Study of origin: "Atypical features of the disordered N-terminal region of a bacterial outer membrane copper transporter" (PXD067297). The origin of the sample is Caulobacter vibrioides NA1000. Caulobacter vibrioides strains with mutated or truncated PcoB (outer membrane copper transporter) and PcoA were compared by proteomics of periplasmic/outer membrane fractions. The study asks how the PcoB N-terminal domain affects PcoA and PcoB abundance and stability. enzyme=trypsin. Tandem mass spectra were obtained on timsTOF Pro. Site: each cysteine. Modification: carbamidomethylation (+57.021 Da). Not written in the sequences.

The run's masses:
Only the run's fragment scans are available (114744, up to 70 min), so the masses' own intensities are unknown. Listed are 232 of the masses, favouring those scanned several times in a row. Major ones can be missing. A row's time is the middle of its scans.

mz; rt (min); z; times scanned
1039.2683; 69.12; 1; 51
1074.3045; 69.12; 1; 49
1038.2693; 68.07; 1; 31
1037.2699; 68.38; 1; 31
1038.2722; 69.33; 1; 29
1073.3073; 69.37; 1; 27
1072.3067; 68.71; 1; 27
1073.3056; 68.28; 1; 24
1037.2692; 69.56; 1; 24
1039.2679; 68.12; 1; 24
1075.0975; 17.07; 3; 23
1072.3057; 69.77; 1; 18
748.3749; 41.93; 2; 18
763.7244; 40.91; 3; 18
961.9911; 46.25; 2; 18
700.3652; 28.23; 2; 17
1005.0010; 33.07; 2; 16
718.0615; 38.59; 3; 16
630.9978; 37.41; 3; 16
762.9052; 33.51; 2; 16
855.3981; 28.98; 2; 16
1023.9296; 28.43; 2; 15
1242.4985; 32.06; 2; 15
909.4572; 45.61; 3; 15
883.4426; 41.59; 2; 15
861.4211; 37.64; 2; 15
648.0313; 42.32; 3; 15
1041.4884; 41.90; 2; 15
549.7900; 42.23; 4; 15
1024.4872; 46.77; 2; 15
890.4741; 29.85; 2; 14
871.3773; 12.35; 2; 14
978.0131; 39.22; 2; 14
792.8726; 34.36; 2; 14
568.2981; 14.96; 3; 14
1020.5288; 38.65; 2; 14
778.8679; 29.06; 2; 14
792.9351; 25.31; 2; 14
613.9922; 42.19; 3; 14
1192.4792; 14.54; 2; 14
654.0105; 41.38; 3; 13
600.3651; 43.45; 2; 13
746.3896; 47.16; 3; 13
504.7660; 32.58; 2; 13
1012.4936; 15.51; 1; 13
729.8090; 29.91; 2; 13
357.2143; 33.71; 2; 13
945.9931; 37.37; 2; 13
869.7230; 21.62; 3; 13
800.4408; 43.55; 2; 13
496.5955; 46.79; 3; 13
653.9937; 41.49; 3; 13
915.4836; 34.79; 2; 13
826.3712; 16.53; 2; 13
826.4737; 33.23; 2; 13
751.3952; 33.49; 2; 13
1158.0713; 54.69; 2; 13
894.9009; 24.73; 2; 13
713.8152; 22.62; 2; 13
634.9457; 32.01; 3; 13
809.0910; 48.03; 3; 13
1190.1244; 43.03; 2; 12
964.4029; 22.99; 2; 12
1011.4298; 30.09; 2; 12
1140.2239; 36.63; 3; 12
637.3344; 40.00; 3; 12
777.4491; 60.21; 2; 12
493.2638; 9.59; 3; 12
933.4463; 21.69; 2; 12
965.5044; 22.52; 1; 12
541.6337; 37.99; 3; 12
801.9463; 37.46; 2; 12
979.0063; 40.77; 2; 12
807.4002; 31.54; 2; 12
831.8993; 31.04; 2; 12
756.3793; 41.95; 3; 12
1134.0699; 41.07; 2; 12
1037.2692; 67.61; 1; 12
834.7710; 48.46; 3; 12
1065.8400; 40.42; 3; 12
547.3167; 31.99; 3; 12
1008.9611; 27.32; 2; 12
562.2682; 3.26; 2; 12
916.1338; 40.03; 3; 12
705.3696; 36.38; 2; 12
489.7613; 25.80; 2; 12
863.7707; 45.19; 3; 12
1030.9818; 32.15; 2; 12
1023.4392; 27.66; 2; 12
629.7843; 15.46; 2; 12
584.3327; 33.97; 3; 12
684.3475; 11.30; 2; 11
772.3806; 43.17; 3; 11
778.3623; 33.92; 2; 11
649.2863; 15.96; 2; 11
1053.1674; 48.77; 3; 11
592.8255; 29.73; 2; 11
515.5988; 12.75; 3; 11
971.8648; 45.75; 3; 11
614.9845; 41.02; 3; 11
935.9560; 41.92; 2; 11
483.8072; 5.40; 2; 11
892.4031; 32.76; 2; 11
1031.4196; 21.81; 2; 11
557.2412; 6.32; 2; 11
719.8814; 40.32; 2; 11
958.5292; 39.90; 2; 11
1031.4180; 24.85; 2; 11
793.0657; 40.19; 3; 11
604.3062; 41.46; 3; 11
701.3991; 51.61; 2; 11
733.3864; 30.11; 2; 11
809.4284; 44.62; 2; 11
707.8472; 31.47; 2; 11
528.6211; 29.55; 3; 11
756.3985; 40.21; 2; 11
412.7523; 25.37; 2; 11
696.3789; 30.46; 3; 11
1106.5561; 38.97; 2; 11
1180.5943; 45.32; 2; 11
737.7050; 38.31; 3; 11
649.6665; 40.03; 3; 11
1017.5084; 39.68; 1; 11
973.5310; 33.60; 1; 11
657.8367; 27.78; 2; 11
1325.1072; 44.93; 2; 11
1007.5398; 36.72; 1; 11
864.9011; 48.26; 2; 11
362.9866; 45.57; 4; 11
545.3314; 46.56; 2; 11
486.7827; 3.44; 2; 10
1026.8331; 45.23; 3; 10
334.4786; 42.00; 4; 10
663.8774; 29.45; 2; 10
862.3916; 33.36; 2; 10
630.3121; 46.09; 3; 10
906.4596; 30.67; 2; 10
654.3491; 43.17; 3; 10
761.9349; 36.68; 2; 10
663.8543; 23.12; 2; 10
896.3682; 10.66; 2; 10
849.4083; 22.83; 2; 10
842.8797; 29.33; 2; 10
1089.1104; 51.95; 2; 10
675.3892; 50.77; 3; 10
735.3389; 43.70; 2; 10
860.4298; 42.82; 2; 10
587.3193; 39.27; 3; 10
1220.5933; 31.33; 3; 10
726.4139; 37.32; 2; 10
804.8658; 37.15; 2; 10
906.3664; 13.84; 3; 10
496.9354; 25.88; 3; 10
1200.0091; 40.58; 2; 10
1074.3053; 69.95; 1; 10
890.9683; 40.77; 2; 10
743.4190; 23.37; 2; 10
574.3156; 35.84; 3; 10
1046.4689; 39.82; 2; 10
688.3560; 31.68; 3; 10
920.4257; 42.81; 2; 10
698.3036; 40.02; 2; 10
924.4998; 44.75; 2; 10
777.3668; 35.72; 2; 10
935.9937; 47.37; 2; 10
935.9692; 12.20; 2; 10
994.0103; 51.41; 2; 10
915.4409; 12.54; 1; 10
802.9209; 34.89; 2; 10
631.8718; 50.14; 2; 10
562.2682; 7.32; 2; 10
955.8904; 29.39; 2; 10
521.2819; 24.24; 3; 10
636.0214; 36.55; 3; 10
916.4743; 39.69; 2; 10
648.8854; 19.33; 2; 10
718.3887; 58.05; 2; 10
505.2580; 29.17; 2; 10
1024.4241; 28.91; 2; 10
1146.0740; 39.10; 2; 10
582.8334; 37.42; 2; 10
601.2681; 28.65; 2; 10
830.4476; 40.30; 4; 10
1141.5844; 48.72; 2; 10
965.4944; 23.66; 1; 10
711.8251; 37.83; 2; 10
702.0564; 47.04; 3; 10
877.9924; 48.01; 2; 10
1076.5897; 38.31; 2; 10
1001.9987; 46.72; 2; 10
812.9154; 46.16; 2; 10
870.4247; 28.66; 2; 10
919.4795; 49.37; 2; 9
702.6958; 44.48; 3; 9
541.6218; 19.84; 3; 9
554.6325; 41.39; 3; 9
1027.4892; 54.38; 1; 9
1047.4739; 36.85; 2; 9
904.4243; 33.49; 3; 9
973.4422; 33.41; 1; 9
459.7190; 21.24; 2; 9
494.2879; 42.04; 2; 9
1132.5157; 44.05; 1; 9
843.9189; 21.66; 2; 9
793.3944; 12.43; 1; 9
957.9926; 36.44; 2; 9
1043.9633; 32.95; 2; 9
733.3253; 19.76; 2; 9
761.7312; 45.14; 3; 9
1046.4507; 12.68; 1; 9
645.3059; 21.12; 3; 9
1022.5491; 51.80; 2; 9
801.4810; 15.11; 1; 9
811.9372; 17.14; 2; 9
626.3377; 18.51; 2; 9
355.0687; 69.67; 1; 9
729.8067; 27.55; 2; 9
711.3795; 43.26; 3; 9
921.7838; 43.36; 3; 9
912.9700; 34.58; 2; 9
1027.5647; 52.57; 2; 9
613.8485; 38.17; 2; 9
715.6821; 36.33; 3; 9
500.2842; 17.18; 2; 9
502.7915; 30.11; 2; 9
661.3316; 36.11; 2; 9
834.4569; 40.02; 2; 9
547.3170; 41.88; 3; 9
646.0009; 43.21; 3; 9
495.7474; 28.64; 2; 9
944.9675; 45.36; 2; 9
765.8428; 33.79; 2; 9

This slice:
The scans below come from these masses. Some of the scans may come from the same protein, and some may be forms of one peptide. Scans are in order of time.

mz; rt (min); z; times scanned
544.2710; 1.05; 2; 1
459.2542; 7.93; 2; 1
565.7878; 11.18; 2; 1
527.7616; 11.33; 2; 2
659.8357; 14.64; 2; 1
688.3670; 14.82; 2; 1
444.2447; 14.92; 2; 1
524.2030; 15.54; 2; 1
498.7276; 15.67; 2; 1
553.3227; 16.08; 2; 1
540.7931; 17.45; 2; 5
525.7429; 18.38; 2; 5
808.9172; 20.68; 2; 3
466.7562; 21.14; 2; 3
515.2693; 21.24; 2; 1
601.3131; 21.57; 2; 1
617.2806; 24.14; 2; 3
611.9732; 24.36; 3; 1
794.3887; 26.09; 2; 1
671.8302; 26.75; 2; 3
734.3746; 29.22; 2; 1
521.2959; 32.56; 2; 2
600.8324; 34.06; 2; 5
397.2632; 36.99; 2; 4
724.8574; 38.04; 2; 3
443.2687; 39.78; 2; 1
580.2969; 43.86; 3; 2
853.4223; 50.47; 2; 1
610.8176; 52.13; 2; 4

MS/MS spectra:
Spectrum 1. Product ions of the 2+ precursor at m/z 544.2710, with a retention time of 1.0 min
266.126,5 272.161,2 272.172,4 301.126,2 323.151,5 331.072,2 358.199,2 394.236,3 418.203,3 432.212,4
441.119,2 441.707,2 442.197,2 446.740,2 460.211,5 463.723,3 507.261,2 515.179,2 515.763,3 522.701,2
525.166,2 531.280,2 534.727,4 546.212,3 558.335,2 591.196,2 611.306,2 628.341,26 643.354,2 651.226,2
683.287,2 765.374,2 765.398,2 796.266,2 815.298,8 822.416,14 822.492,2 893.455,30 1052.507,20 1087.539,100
Marked peaks: 418.203: y3+ | 531.280: y4+ | 628.341: y5+ | 765.398: y6+ | 822.416: y7+ | 893.455: y8+ | 515.763: y9++ | 266.126: b3+ | 323.151: b4+ | 460.211: b5+ | 611.306: y5-NH3+ | 442.197: b5-H2O+ | 432.212: a5+ | 1087.539: p+
Likeliest peptide: GHAGHPLNER
Est. probability: 0.99
Not ruled out: -

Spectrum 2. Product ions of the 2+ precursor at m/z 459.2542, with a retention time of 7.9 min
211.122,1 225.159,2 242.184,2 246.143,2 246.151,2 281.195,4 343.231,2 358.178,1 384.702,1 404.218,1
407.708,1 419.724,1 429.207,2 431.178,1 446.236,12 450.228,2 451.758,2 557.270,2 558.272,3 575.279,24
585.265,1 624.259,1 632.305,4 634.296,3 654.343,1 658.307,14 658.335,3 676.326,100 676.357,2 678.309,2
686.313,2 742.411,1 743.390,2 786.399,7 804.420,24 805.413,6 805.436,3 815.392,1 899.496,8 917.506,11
Marked peaks: 246.151: y2+ | 446.236: y4+ | 575.279: y5+ | 676.326: y6+ | 804.420: y7+ | 242.184: b2+ | 343.231: b3+ | 743.390: b7+ | 358.178: y3-NH3+ | 429.207: y4-NH3+ | 557.270: y5-H2O+ | 658.307: y6-H2O+ | 786.399: y7-H2O+ | 225.159: b2-NH3+ | 654.343: b6-H2O+ | 917.506: p+ | 431.178: int. TEAE
Likeliest peptide: LKTEAEAR
Est. probability: 0.99
Not ruled out: -

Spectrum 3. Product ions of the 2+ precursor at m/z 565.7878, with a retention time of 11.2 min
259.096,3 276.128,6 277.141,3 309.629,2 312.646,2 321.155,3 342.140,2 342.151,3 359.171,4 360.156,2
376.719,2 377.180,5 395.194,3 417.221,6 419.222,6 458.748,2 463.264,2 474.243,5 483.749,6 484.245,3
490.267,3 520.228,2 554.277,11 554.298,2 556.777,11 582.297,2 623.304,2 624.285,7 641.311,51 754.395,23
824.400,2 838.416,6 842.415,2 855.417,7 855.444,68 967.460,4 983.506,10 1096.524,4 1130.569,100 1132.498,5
Marked peaks: 417.221: y3+ | 554.277: y4+ | 641.311: y5+ | 321.155: y5++ | 754.395: y6+ | 855.444: y7+ | 983.506: y8+ | 377.180: b3+ | 490.267: b4+ | 842.415: b7+ | 623.304: y5-H2O+ | 624.285: y5-NH3+ | 312.646: y5-NH3++ | 838.416: y7-NH3+ | 419.222: y7-H2O++ | 483.749: y8-NH3++ | 359.171: b3-H2O+ | 360.156: b3-NH3+ | 824.400: b7-H2O+ | 556.777: p-H2O++ | 1130.569: p+
Likeliest peptide: FQTISHQNR
Est. probability: 0.99
Not ruled out: -

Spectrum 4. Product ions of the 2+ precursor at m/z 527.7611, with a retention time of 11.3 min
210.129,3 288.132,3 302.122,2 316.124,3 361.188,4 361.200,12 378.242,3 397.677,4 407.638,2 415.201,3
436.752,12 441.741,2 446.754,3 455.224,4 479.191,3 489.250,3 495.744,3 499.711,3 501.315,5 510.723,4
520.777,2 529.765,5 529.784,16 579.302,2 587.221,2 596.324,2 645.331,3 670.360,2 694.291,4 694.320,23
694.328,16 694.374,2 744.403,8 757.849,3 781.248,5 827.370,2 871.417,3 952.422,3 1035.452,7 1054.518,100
Marked peaks: 361.200: y2+ | 827.370: y6+ | 579.302: b5+ | 694.328: b6+ | 1054.518: p+
Likeliest peptide: ARHDVDWR
Est. probability: 0.90
Not ruled out: -

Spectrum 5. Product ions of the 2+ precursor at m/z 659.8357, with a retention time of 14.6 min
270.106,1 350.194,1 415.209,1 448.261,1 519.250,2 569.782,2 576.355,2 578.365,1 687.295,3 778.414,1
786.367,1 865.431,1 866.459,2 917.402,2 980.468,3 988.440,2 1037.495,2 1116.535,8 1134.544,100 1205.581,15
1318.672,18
Marked peaks: 448.261: y4+ | 576.355: y5+ | 778.414: y7+ | 865.431: y8+ | 980.468: y9+ | 1037.495: y10+ | 519.250: y10++ | 1134.544: y11+ | 1205.581: y12+ | 1116.535: y11-H2O+ | 1318.672: p+ | 270.106: int. PGD
Likeliest peptide: IAPGDSSDKVMAK
Est. probability: 0.99
Not ruled out: -

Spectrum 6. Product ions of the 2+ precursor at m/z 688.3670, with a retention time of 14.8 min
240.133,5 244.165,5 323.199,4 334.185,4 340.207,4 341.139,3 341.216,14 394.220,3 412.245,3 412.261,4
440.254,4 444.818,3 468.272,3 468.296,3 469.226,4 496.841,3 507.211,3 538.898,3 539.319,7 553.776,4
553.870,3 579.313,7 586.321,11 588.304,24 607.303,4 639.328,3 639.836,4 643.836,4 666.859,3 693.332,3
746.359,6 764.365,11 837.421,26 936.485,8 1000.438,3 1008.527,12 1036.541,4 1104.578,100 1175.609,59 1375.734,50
Marked peaks: 244.165: y2+ | 341.216: y3+ | 412.261: y4+ | 586.321: y6+ | 837.421: y9+ | 936.485: y10+ | 1104.578: y12+ | 1175.609: y13+ | 588.304: y13++ | 440.254: b5+ | 539.319: b6+ | 579.313: y13-H2O++ | 1375.734: p+ | 240.133: int. APA
Likeliest peptide: VTAPAVGGHSSAPPK
Est. probability: 0.99
Not ruled out: -

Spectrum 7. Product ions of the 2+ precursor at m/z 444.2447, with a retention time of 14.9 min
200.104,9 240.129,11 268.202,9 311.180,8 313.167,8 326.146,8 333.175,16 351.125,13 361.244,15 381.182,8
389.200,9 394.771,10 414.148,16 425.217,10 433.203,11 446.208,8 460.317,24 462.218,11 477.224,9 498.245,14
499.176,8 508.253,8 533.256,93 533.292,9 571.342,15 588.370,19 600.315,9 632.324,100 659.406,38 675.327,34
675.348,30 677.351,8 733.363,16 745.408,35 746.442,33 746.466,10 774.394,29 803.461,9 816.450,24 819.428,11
Marked peaks: 333.175: y3+ | 462.218: y4+ | 533.256: y5+ | 632.324: y6+ | 745.408: y7+ | 816.450: y8+
Likeliest peptide: AALVAEGEK
Est. probability: 0.99
Not ruled out: -

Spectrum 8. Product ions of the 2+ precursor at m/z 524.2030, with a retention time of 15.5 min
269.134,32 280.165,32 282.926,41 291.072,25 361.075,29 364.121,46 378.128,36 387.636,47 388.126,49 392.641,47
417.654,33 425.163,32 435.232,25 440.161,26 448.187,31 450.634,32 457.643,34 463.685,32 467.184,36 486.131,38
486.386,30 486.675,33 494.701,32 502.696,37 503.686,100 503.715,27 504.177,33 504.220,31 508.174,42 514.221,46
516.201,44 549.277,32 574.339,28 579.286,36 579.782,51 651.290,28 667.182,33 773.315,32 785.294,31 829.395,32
Marked peaks: no assignments
Likeliest peptide: no confident match

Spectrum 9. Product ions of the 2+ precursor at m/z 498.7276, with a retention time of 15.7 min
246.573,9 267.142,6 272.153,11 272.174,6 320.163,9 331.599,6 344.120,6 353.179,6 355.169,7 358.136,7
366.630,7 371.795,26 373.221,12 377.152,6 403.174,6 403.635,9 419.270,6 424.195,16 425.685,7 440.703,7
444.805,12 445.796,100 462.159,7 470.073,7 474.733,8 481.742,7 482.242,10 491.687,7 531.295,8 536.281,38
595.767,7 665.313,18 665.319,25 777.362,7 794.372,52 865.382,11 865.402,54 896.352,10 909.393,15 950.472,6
Marked peaks: 272.174: y2+ | 373.221: y3+ | 536.281: y4+ | 665.319: y5+ | 794.372: y6+ | 865.402: y7+ | 424.195: y7-H2O++
Likeliest peptide: MAEEYTPR
Est. probability: 0.99
Not ruled out: -

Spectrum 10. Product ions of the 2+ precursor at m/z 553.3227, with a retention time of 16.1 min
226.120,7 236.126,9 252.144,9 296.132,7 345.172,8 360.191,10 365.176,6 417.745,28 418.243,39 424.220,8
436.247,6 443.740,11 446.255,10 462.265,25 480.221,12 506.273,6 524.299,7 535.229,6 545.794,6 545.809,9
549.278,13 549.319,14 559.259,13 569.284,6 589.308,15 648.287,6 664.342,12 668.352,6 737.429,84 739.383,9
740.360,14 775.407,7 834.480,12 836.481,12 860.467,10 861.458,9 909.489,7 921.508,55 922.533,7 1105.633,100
Marked peaks: 737.429: y7+ | 834.480: y8+ | 417.745: y8++ | 921.508: y9+ | 506.273: b5+ | 664.342: b7+ | 860.467: b9+ | 1105.633: p+ | 296.132: int. HAS | 589.308: int. PHASPV
Likeliest peptide: AISPHASPVVK
Est. probability: 0.99
Not ruled out: -

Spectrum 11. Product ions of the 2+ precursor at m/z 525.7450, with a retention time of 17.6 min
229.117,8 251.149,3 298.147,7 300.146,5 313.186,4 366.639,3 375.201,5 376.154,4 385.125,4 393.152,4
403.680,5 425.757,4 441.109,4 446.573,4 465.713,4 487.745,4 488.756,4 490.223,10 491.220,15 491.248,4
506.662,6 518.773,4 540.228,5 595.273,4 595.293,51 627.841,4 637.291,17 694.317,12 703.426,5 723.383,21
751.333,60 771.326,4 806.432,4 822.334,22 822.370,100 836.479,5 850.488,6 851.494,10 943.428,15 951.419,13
Marked peaks: 375.201: y3+ | 490.223: y4+ | 637.291: y5+ | 694.317: y6+ | 751.333: y7+ | 822.370: y8+ | 951.419: y9+ | 229.117: b2+
Likeliest peptide: VEAGGFDEAR
Est. probability: 0.99
Not ruled out: -

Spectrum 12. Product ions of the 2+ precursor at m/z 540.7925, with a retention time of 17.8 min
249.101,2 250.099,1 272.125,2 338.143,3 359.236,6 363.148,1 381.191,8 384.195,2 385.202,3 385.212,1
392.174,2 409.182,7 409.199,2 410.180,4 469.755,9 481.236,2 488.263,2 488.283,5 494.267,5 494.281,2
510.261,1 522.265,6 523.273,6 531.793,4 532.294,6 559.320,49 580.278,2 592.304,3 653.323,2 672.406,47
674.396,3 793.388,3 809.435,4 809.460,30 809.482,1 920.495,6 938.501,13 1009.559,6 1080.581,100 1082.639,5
Marked peaks: 359.236: y3+ | 488.283: y4+ | 559.320: y5+ | 672.406: y6+ | 809.460: y7+ | 938.501: y8+ | 469.755: y8++ | 1009.559: y9+ | 272.125: b3+ | 409.182: b4+ | 522.265: b5+ | 793.388: b8+ | 920.495: y8-H2O+ | 531.793: p-H2O++ | 1080.581: p+ | 338.143: int. AEH
Likeliest peptide: AAEHLAEAIR
Est. probability: 0.99
Not ruled out: -

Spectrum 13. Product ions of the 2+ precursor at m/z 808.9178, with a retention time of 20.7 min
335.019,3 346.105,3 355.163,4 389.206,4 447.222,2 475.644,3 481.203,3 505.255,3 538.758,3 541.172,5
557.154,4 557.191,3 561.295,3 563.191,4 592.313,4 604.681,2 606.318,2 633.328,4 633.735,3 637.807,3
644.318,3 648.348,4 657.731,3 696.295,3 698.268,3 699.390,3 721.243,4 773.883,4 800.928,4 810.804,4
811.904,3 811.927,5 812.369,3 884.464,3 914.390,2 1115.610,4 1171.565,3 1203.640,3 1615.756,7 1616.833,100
Marked peaks: 561.295: y4+ | 1171.565: b11+ | 592.313: y10-H2O++ | 1616.833: p+
Likeliest peptide: TADKSPVKNDDLWK
Est. probability: 0.60
Not ruled out: -

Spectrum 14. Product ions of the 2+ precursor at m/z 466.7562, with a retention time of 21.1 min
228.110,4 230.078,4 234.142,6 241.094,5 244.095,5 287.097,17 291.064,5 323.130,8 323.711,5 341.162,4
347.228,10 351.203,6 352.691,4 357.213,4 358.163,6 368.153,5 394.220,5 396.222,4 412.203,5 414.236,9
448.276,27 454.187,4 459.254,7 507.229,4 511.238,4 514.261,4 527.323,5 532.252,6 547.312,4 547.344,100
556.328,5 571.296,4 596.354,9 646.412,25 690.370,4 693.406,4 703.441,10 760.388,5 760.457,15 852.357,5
Marked peaks: 234.142: y2+ | 347.228: y3+ | 448.276: y4+ | 547.344: y5+ | 646.412: y6+ | 323.711: y6++ | 703.441: y7+ | 760.457: y8+ | 230.078: b3+ | 287.097: b4+ | 368.153: b5-H2O+ | 357.213: int. GVVT
Likeliest peptide: DGGGVVTLSK
Est. probability: 0.99
Not ruled out: -

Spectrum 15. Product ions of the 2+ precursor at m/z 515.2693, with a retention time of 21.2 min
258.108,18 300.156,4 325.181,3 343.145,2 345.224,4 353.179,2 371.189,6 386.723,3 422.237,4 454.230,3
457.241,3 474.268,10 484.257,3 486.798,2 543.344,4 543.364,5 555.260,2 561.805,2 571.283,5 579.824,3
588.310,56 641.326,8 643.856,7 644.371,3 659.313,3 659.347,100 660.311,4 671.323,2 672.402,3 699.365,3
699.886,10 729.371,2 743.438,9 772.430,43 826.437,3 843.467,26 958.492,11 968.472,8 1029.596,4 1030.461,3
Marked peaks: 345.224: y3+ | 474.268: y4+ | 588.310: y5+ | 659.347: y6+ | 772.430: y7+ | 386.723: y7++ | 843.467: y8+ | 422.237: y8++ | 958.492: y9+ | 258.108: b3+ | 371.189: b4+ | 457.241: y4-NH3+ | 571.283: y5-NH3+ | 826.437: y8-NH3+ | 353.179: b4-H2O+ | 300.156: int. DAL
Likeliest peptide: ADALANEGLR
Est. probability: 0.99
Not ruled out: -

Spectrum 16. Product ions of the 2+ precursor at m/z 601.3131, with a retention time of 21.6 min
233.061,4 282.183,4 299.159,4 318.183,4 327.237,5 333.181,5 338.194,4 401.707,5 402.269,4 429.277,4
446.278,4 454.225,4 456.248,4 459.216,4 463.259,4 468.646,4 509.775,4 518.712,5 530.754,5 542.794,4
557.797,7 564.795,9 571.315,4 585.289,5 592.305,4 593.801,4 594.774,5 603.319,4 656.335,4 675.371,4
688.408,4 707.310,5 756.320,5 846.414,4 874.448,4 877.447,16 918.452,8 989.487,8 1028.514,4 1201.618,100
Marked peaks: 446.278: y3+ | 918.452: y7+ | 557.797: y9++ | 592.305: p-H2O++ | 1201.618: p+
Likeliest peptide: SPVKNDDLWK
Est. probability: 0.90
Not ruled out: -

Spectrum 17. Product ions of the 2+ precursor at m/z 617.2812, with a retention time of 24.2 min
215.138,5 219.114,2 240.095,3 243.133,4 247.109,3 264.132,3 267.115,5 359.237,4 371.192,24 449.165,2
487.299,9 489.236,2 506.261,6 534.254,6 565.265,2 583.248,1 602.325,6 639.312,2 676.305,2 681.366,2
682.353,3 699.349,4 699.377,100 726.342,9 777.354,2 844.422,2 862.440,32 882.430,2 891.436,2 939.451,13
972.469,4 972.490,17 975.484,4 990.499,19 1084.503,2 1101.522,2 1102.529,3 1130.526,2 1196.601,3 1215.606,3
Marked peaks: 639.312: y5+ | 726.342: y6+ | 882.430: y8+ | 939.451: y9+ | 267.115: a2+
Likeliest peptide: YMGGVSSDVYR
Est. probability: 0.90
Not ruled out: -
Another precursor seems to contribute: LEQYPDQLAR, 2+, precursor 616.82. Ions: 243.133: b2+ | 359.237: y3+ | 371.192: b3+ | 487.299: y4+ | 534.254: b4+ | 602.325: y5+ | 699.377: y6+ | 862.440: y7+ | 990.499: y8+

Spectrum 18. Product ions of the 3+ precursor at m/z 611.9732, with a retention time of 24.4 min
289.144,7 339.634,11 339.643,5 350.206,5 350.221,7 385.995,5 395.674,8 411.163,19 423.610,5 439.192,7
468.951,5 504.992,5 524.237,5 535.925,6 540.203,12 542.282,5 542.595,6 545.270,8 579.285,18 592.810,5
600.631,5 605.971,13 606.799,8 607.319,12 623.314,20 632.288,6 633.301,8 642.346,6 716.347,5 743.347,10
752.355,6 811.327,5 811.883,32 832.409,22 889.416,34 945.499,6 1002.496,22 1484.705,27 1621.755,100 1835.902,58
Marked peaks: 832.409: y7+ | 945.499: y8+ | 1484.705: y13+ | 1621.755: y14+ | 350.221: b3+ | 623.314: b6+ | 752.355: b7+ | 889.416: b8+ | 1002.496: b9+ | 545.270: b10++ | 716.347: b13++ | 592.810: b11-H2O++ | 605.971: p-H2O+++ | 411.163: int. HGTD
Likeliest peptide: VIHGTDEHISLDNVER
Est. probability: 0.99
Not ruled out: -

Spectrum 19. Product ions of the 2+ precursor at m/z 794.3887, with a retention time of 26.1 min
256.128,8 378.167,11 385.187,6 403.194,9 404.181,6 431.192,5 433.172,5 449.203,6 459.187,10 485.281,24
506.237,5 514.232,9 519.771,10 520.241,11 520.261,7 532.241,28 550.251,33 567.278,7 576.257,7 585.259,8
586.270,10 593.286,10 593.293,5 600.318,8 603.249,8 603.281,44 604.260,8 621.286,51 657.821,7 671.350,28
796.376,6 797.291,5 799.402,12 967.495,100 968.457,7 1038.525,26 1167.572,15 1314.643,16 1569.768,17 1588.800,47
Marked peaks: 485.281: y5+ | 600.318: y6+ | 671.350: y7+ | 799.402: y8+ | 967.495: y10+ | 1038.525: y11+ | 519.771: y11++ | 1167.572: y12+ | 1314.643: y13+ | 657.821: y13++ | 550.251: b5+ | 621.286: b6+ | 256.128: b3-H2O+ | 403.194: b4-H2O+ | 532.241: b5-H2O+ | 603.281: b6-H2O+ | 593.293: a6+ | 378.167: int. TFE | 449.203: int. ATFE
Likeliest peptide: TATFEAPAQADPAAAR
Est. probability: 0.99
Not ruled out: -

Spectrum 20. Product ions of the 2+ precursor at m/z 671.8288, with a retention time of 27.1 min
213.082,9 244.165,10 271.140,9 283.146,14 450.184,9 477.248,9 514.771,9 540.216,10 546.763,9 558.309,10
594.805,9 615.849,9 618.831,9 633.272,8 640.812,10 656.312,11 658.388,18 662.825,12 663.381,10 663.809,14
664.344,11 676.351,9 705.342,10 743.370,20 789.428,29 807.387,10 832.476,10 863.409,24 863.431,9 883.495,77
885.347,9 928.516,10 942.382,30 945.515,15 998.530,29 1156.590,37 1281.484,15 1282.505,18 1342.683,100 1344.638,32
Marked peaks: 658.388: y6+ | 883.495: y8+ | 998.530: y9+ | 1156.590: y11+ | 662.825: p-H2O++
Likeliest peptide: DAGTDPQGALLER
Est. probability: 0.90
Not ruled out: -

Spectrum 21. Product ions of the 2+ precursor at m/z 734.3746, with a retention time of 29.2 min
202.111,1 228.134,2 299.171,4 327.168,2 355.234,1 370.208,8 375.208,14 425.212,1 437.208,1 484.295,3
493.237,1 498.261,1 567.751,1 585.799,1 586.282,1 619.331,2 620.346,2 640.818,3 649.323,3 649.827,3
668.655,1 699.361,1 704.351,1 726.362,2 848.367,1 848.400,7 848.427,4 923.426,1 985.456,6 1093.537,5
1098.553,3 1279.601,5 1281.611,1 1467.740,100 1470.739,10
Marked peaks: 375.208: y3+ | 619.331: y5+ | 848.400: y7+ | 985.456: y8+ | 493.237: y8++ | 1098.553: y9+ | 649.323: y11++ | 299.171: b3+ | 370.208: b4+ | 620.346: b6+ | 425.212: b8++ | 1093.537: b10+ | 1279.601: y11-H2O+ | 640.818: y11-NH3++ | 1467.740: p+ | 649.827: y11++ isotope
Likeliest peptide: AVQAIHDNPFPMK
Est. probability: 0.99
Not ruled out: -

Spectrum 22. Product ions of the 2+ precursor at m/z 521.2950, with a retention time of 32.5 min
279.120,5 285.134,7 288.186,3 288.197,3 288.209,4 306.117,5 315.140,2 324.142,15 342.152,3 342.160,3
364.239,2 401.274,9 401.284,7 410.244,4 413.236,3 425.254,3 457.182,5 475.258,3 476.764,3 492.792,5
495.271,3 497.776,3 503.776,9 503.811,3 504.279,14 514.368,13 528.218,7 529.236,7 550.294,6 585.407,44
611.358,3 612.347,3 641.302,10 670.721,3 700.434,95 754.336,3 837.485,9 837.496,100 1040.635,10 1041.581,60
Marked peaks: 401.284: y3+ | 514.368: y4+ | 585.407: y5+ | 700.434: y6+ | 837.496: y7+ | 492.792: y8++ | 342.160: b3+ | 457.182: b4+ | 528.218: b5+ | 641.302: b6+ | 410.244: y7-H2O++ | 324.142: b3-H2O+ | 1041.581: p+ | 285.134: int. FH | 413.236: int. DALL
Likeliest peptide: GFHDALLLR
Est. probability: 0.99
Not ruled out: -

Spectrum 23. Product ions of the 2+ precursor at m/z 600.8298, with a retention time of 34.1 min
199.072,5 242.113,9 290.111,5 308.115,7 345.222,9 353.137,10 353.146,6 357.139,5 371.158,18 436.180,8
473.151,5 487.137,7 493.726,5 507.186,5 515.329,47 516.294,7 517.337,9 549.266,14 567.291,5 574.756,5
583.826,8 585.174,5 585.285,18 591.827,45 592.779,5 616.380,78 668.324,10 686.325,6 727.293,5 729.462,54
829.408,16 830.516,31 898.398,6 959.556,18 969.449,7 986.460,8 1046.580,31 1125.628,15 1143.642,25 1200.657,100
Marked peaks: 345.222: y3+ | 515.329: y5+ | 616.380: y6+ | 729.462: y7+ | 830.516: y8+ | 959.556: y9+ | 1046.580: y10+ | 1143.642: y11+ | 242.113: b3+ | 371.158: b4+ | 585.285: b6+ | 686.325: b7+ | 1125.628: y11-H2O+ | 353.146: b4-H2O+ | 668.324: b7-H2O+ | 591.827: p-H2O++ | 1200.657: p+
Likeliest peptide: GPSETLTGLVAR
Est. probability: 0.99
Not ruled out: -

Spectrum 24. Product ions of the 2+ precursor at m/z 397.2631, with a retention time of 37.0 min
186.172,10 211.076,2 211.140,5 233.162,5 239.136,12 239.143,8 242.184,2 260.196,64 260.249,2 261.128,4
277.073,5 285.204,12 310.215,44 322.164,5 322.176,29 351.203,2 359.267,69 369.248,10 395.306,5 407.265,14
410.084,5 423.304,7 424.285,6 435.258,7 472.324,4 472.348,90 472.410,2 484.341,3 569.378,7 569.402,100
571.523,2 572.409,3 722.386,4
Marked peaks: no assignments
Likeliest peptide: unidentified

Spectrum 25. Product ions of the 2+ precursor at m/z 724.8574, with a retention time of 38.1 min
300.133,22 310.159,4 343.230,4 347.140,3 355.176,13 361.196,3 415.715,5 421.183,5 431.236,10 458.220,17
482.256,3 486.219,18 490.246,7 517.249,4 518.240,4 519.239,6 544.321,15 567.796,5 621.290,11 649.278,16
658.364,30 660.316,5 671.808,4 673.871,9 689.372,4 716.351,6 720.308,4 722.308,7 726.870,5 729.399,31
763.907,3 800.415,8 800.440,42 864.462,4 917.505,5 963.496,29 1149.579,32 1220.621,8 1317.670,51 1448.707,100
Marked peaks: 431.236: y4+ | 544.321: y5+ | 658.364: y6+ | 729.399: y7+ | 800.440: y8+ | 963.496: y9+ | 482.256: y9++ | 1149.579: y10+ | 1220.621: y11+ | 1317.670: y12+ | 300.133: b3+ | 486.219: b4+ | 649.278: b5+ | 720.308: b6+ | 458.220: a4+ | 621.290: a5+ | 716.351: p-NH3++ | 1448.707: p+ | 355.176: int. PAW | 518.240: int. PAWY | 660.316: int. PAWYAA
Likeliest peptide: MPAWYAANIANAR
Est. probability: 0.99
Not ruled out: -

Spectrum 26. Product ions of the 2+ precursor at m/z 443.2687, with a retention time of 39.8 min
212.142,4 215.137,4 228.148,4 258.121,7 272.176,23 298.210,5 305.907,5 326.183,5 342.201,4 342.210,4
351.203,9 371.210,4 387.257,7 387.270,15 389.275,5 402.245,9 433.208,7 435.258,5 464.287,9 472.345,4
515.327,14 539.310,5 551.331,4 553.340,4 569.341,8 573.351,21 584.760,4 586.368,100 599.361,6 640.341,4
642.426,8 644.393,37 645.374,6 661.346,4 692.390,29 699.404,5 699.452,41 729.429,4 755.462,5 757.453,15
Marked peaks: 402.245: y3+ | 515.327: y4+ | 586.368: y5+ | 699.452: y6+ | 371.210: b3+ | 569.341: y5-NH3+ | 272.176: a2+
Likeliest peptide: WIALLNR
Est. probability: 0.90
Not ruled out: -

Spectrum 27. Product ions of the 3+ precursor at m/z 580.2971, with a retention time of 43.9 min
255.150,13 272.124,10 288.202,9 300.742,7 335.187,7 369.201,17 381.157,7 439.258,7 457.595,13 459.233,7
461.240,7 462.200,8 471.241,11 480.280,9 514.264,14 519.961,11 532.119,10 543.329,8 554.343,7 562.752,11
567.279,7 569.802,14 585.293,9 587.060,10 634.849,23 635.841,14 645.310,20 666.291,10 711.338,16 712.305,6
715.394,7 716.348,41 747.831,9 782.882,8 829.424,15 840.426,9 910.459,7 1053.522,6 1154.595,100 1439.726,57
Marked peaks: 369.201: y3+ | 645.310: y5+ | 716.348: y6+ | 829.424: y7+ | 1154.595: y10+ | 1439.726: y13+ | 585.293: b6+ | 910.459: b9+ | 782.882: b15++ | 567.279: b6-H2O+ | 272.124: int. VGD | 439.258: int. LPVE | 461.240: int. ELAF
Likeliest peptide: EAVGDLPVELAFEGHR
Est. probability: 0.90
Not ruled out: -

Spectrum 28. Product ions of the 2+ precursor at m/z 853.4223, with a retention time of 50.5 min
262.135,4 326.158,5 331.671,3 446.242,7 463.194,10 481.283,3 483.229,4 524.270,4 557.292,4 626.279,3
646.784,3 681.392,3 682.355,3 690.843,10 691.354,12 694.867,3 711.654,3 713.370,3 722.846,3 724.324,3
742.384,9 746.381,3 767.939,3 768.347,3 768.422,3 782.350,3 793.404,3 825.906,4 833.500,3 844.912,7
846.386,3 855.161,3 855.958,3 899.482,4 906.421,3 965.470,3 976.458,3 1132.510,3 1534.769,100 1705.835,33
Marked peaks: 262.135: y2+ | 742.384: y6+ | 690.843: y13++ | 1534.769: y15+ | 463.194: b6-NH3+ | 844.912: p-NH3++ | 1705.835: p+
Likeliest peptide: GNPGPGGWGAILFYGDK
Est. probability: 0.90
Not ruled out: -

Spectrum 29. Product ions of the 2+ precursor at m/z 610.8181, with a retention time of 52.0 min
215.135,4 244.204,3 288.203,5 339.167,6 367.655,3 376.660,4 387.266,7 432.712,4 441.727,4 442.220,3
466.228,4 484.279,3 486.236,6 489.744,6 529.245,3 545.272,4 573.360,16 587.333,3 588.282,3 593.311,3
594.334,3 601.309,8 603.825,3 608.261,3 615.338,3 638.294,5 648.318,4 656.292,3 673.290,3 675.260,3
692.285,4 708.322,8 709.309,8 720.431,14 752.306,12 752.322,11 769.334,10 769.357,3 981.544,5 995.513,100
Marked peaks: no assignments
Likeliest peptide: no confident match

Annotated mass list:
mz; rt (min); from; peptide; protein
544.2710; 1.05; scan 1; GHAGHPLNER; rnhA
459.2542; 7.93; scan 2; LKTEAEAR; Conserved hypothetical cytosolic protein (A0A0H3C8N6)
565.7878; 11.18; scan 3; FQTISHQNR; Carboxypeptidase S (A0A0H3C6J6)
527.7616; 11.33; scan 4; ARHDVDWR; rnhA
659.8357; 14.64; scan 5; IAPGDSSDKVMAK; Carboxypeptidase S (A0A0H3C6J6)
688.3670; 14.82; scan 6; VTAPAVGGHSSAPPK; Carboxypeptidase S (A0A0H3C6J6)
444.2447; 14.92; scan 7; AALVAEGEK; Conserved hypothetical cytosolic protein (A0A0H3C8N6)
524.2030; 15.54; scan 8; unlabelled; -
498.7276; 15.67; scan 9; MAEEYTPR; Conserved hypothetical cytosolic protein (A0A0H3C8N6)
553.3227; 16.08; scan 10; AISPHASPVVK; Carboxypeptidase S (A0A0H3C6J6)
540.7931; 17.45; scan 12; AAEHLAEAIR; Carboxypeptidase S (A0A0H3C6J6)
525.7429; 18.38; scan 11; VEAGGFDEAR; Conserved hypothetical cytosolic protein (A0A0H3C8N6)
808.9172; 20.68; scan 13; TADKSPVKNDDLWK (uncertain); rnhA, if the peptide is right
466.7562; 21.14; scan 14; DGGGVVTLSK; Carboxypeptidase S (A0A0H3C6J6)
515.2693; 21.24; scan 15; ADALANEGLR; rnhA
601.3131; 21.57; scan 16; SPVKNDDLWK; rnhA
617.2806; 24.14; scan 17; YMGGVSSDVYR; Carboxypeptidase S (A0A0H3C6J6)
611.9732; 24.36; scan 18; VIHGTDEHISLDNVER; Carboxypeptidase S (A0A0H3C6J6)
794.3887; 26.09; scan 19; TATFEAPAQADPAAAR; Carboxypeptidase S (A0A0H3C6J6)
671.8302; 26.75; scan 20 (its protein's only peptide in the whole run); DAGTDPQGALLER; RNA polymerase ECF-type sigma factor (A0A0H3CC93) (rests on one peptide)
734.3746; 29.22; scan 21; AVQAIHDNPFPMK; Carboxypeptidase S (A0A0H3C6J6)
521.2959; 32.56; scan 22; GFHDALLLR; Conserved hypothetical cytosolic protein (A0A0H3C8N6)
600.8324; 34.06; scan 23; GPSETLTGLVAR; Conserved hypothetical cytosolic protein (A0A0H3C8N6)
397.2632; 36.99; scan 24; unlabelled; -
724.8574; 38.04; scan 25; MPAWYAANIANAR; Conserved hypothetical cytosolic protein (A0A0H3C8N6)
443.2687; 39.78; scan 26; WIALLNR; Conserved hypothetical cytosolic protein (A0A0H3C8N6)
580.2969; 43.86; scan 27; EAVGDLPVELAFEGHR; Carboxypeptidase S (A0A0H3C6J6)
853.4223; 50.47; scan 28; GNPGPGGWGAILFYGDK; rnhA
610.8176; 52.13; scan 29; unlabelled; -

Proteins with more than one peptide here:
- Scans 1, 4, 15, 16 and 28: 5 peptides of Ribonuclease H (rnhA, B8H4W7). These scans cover residues 15-31, 96-105, 112-119 and 123-142 of its 149 residues. Scan 13 may belong here too.
- Scans 2, 7, 9, 11, 22, 23, 25 and 26: 8 peptides of Conserved hypothetical cytosolic protein (CCNA_01109, A0A0H3C8N6). These scans cover residues 27-38, 110-119, 141-148, 150-169, 220-228, 245-252 and 557-565 of its 596 residues.
- Scans 3, 5, 6, 10, 12, 14, 17, 18, 19, 21 and 27: 11 peptides of Carboxypeptidase S (CCNA_00773, A0A0H3C6J6). These scans cover residues 26-41, 53-71, 252-289, 300-310, 367-379, 382-397, 439-449 and 462-477 of its 492 residues.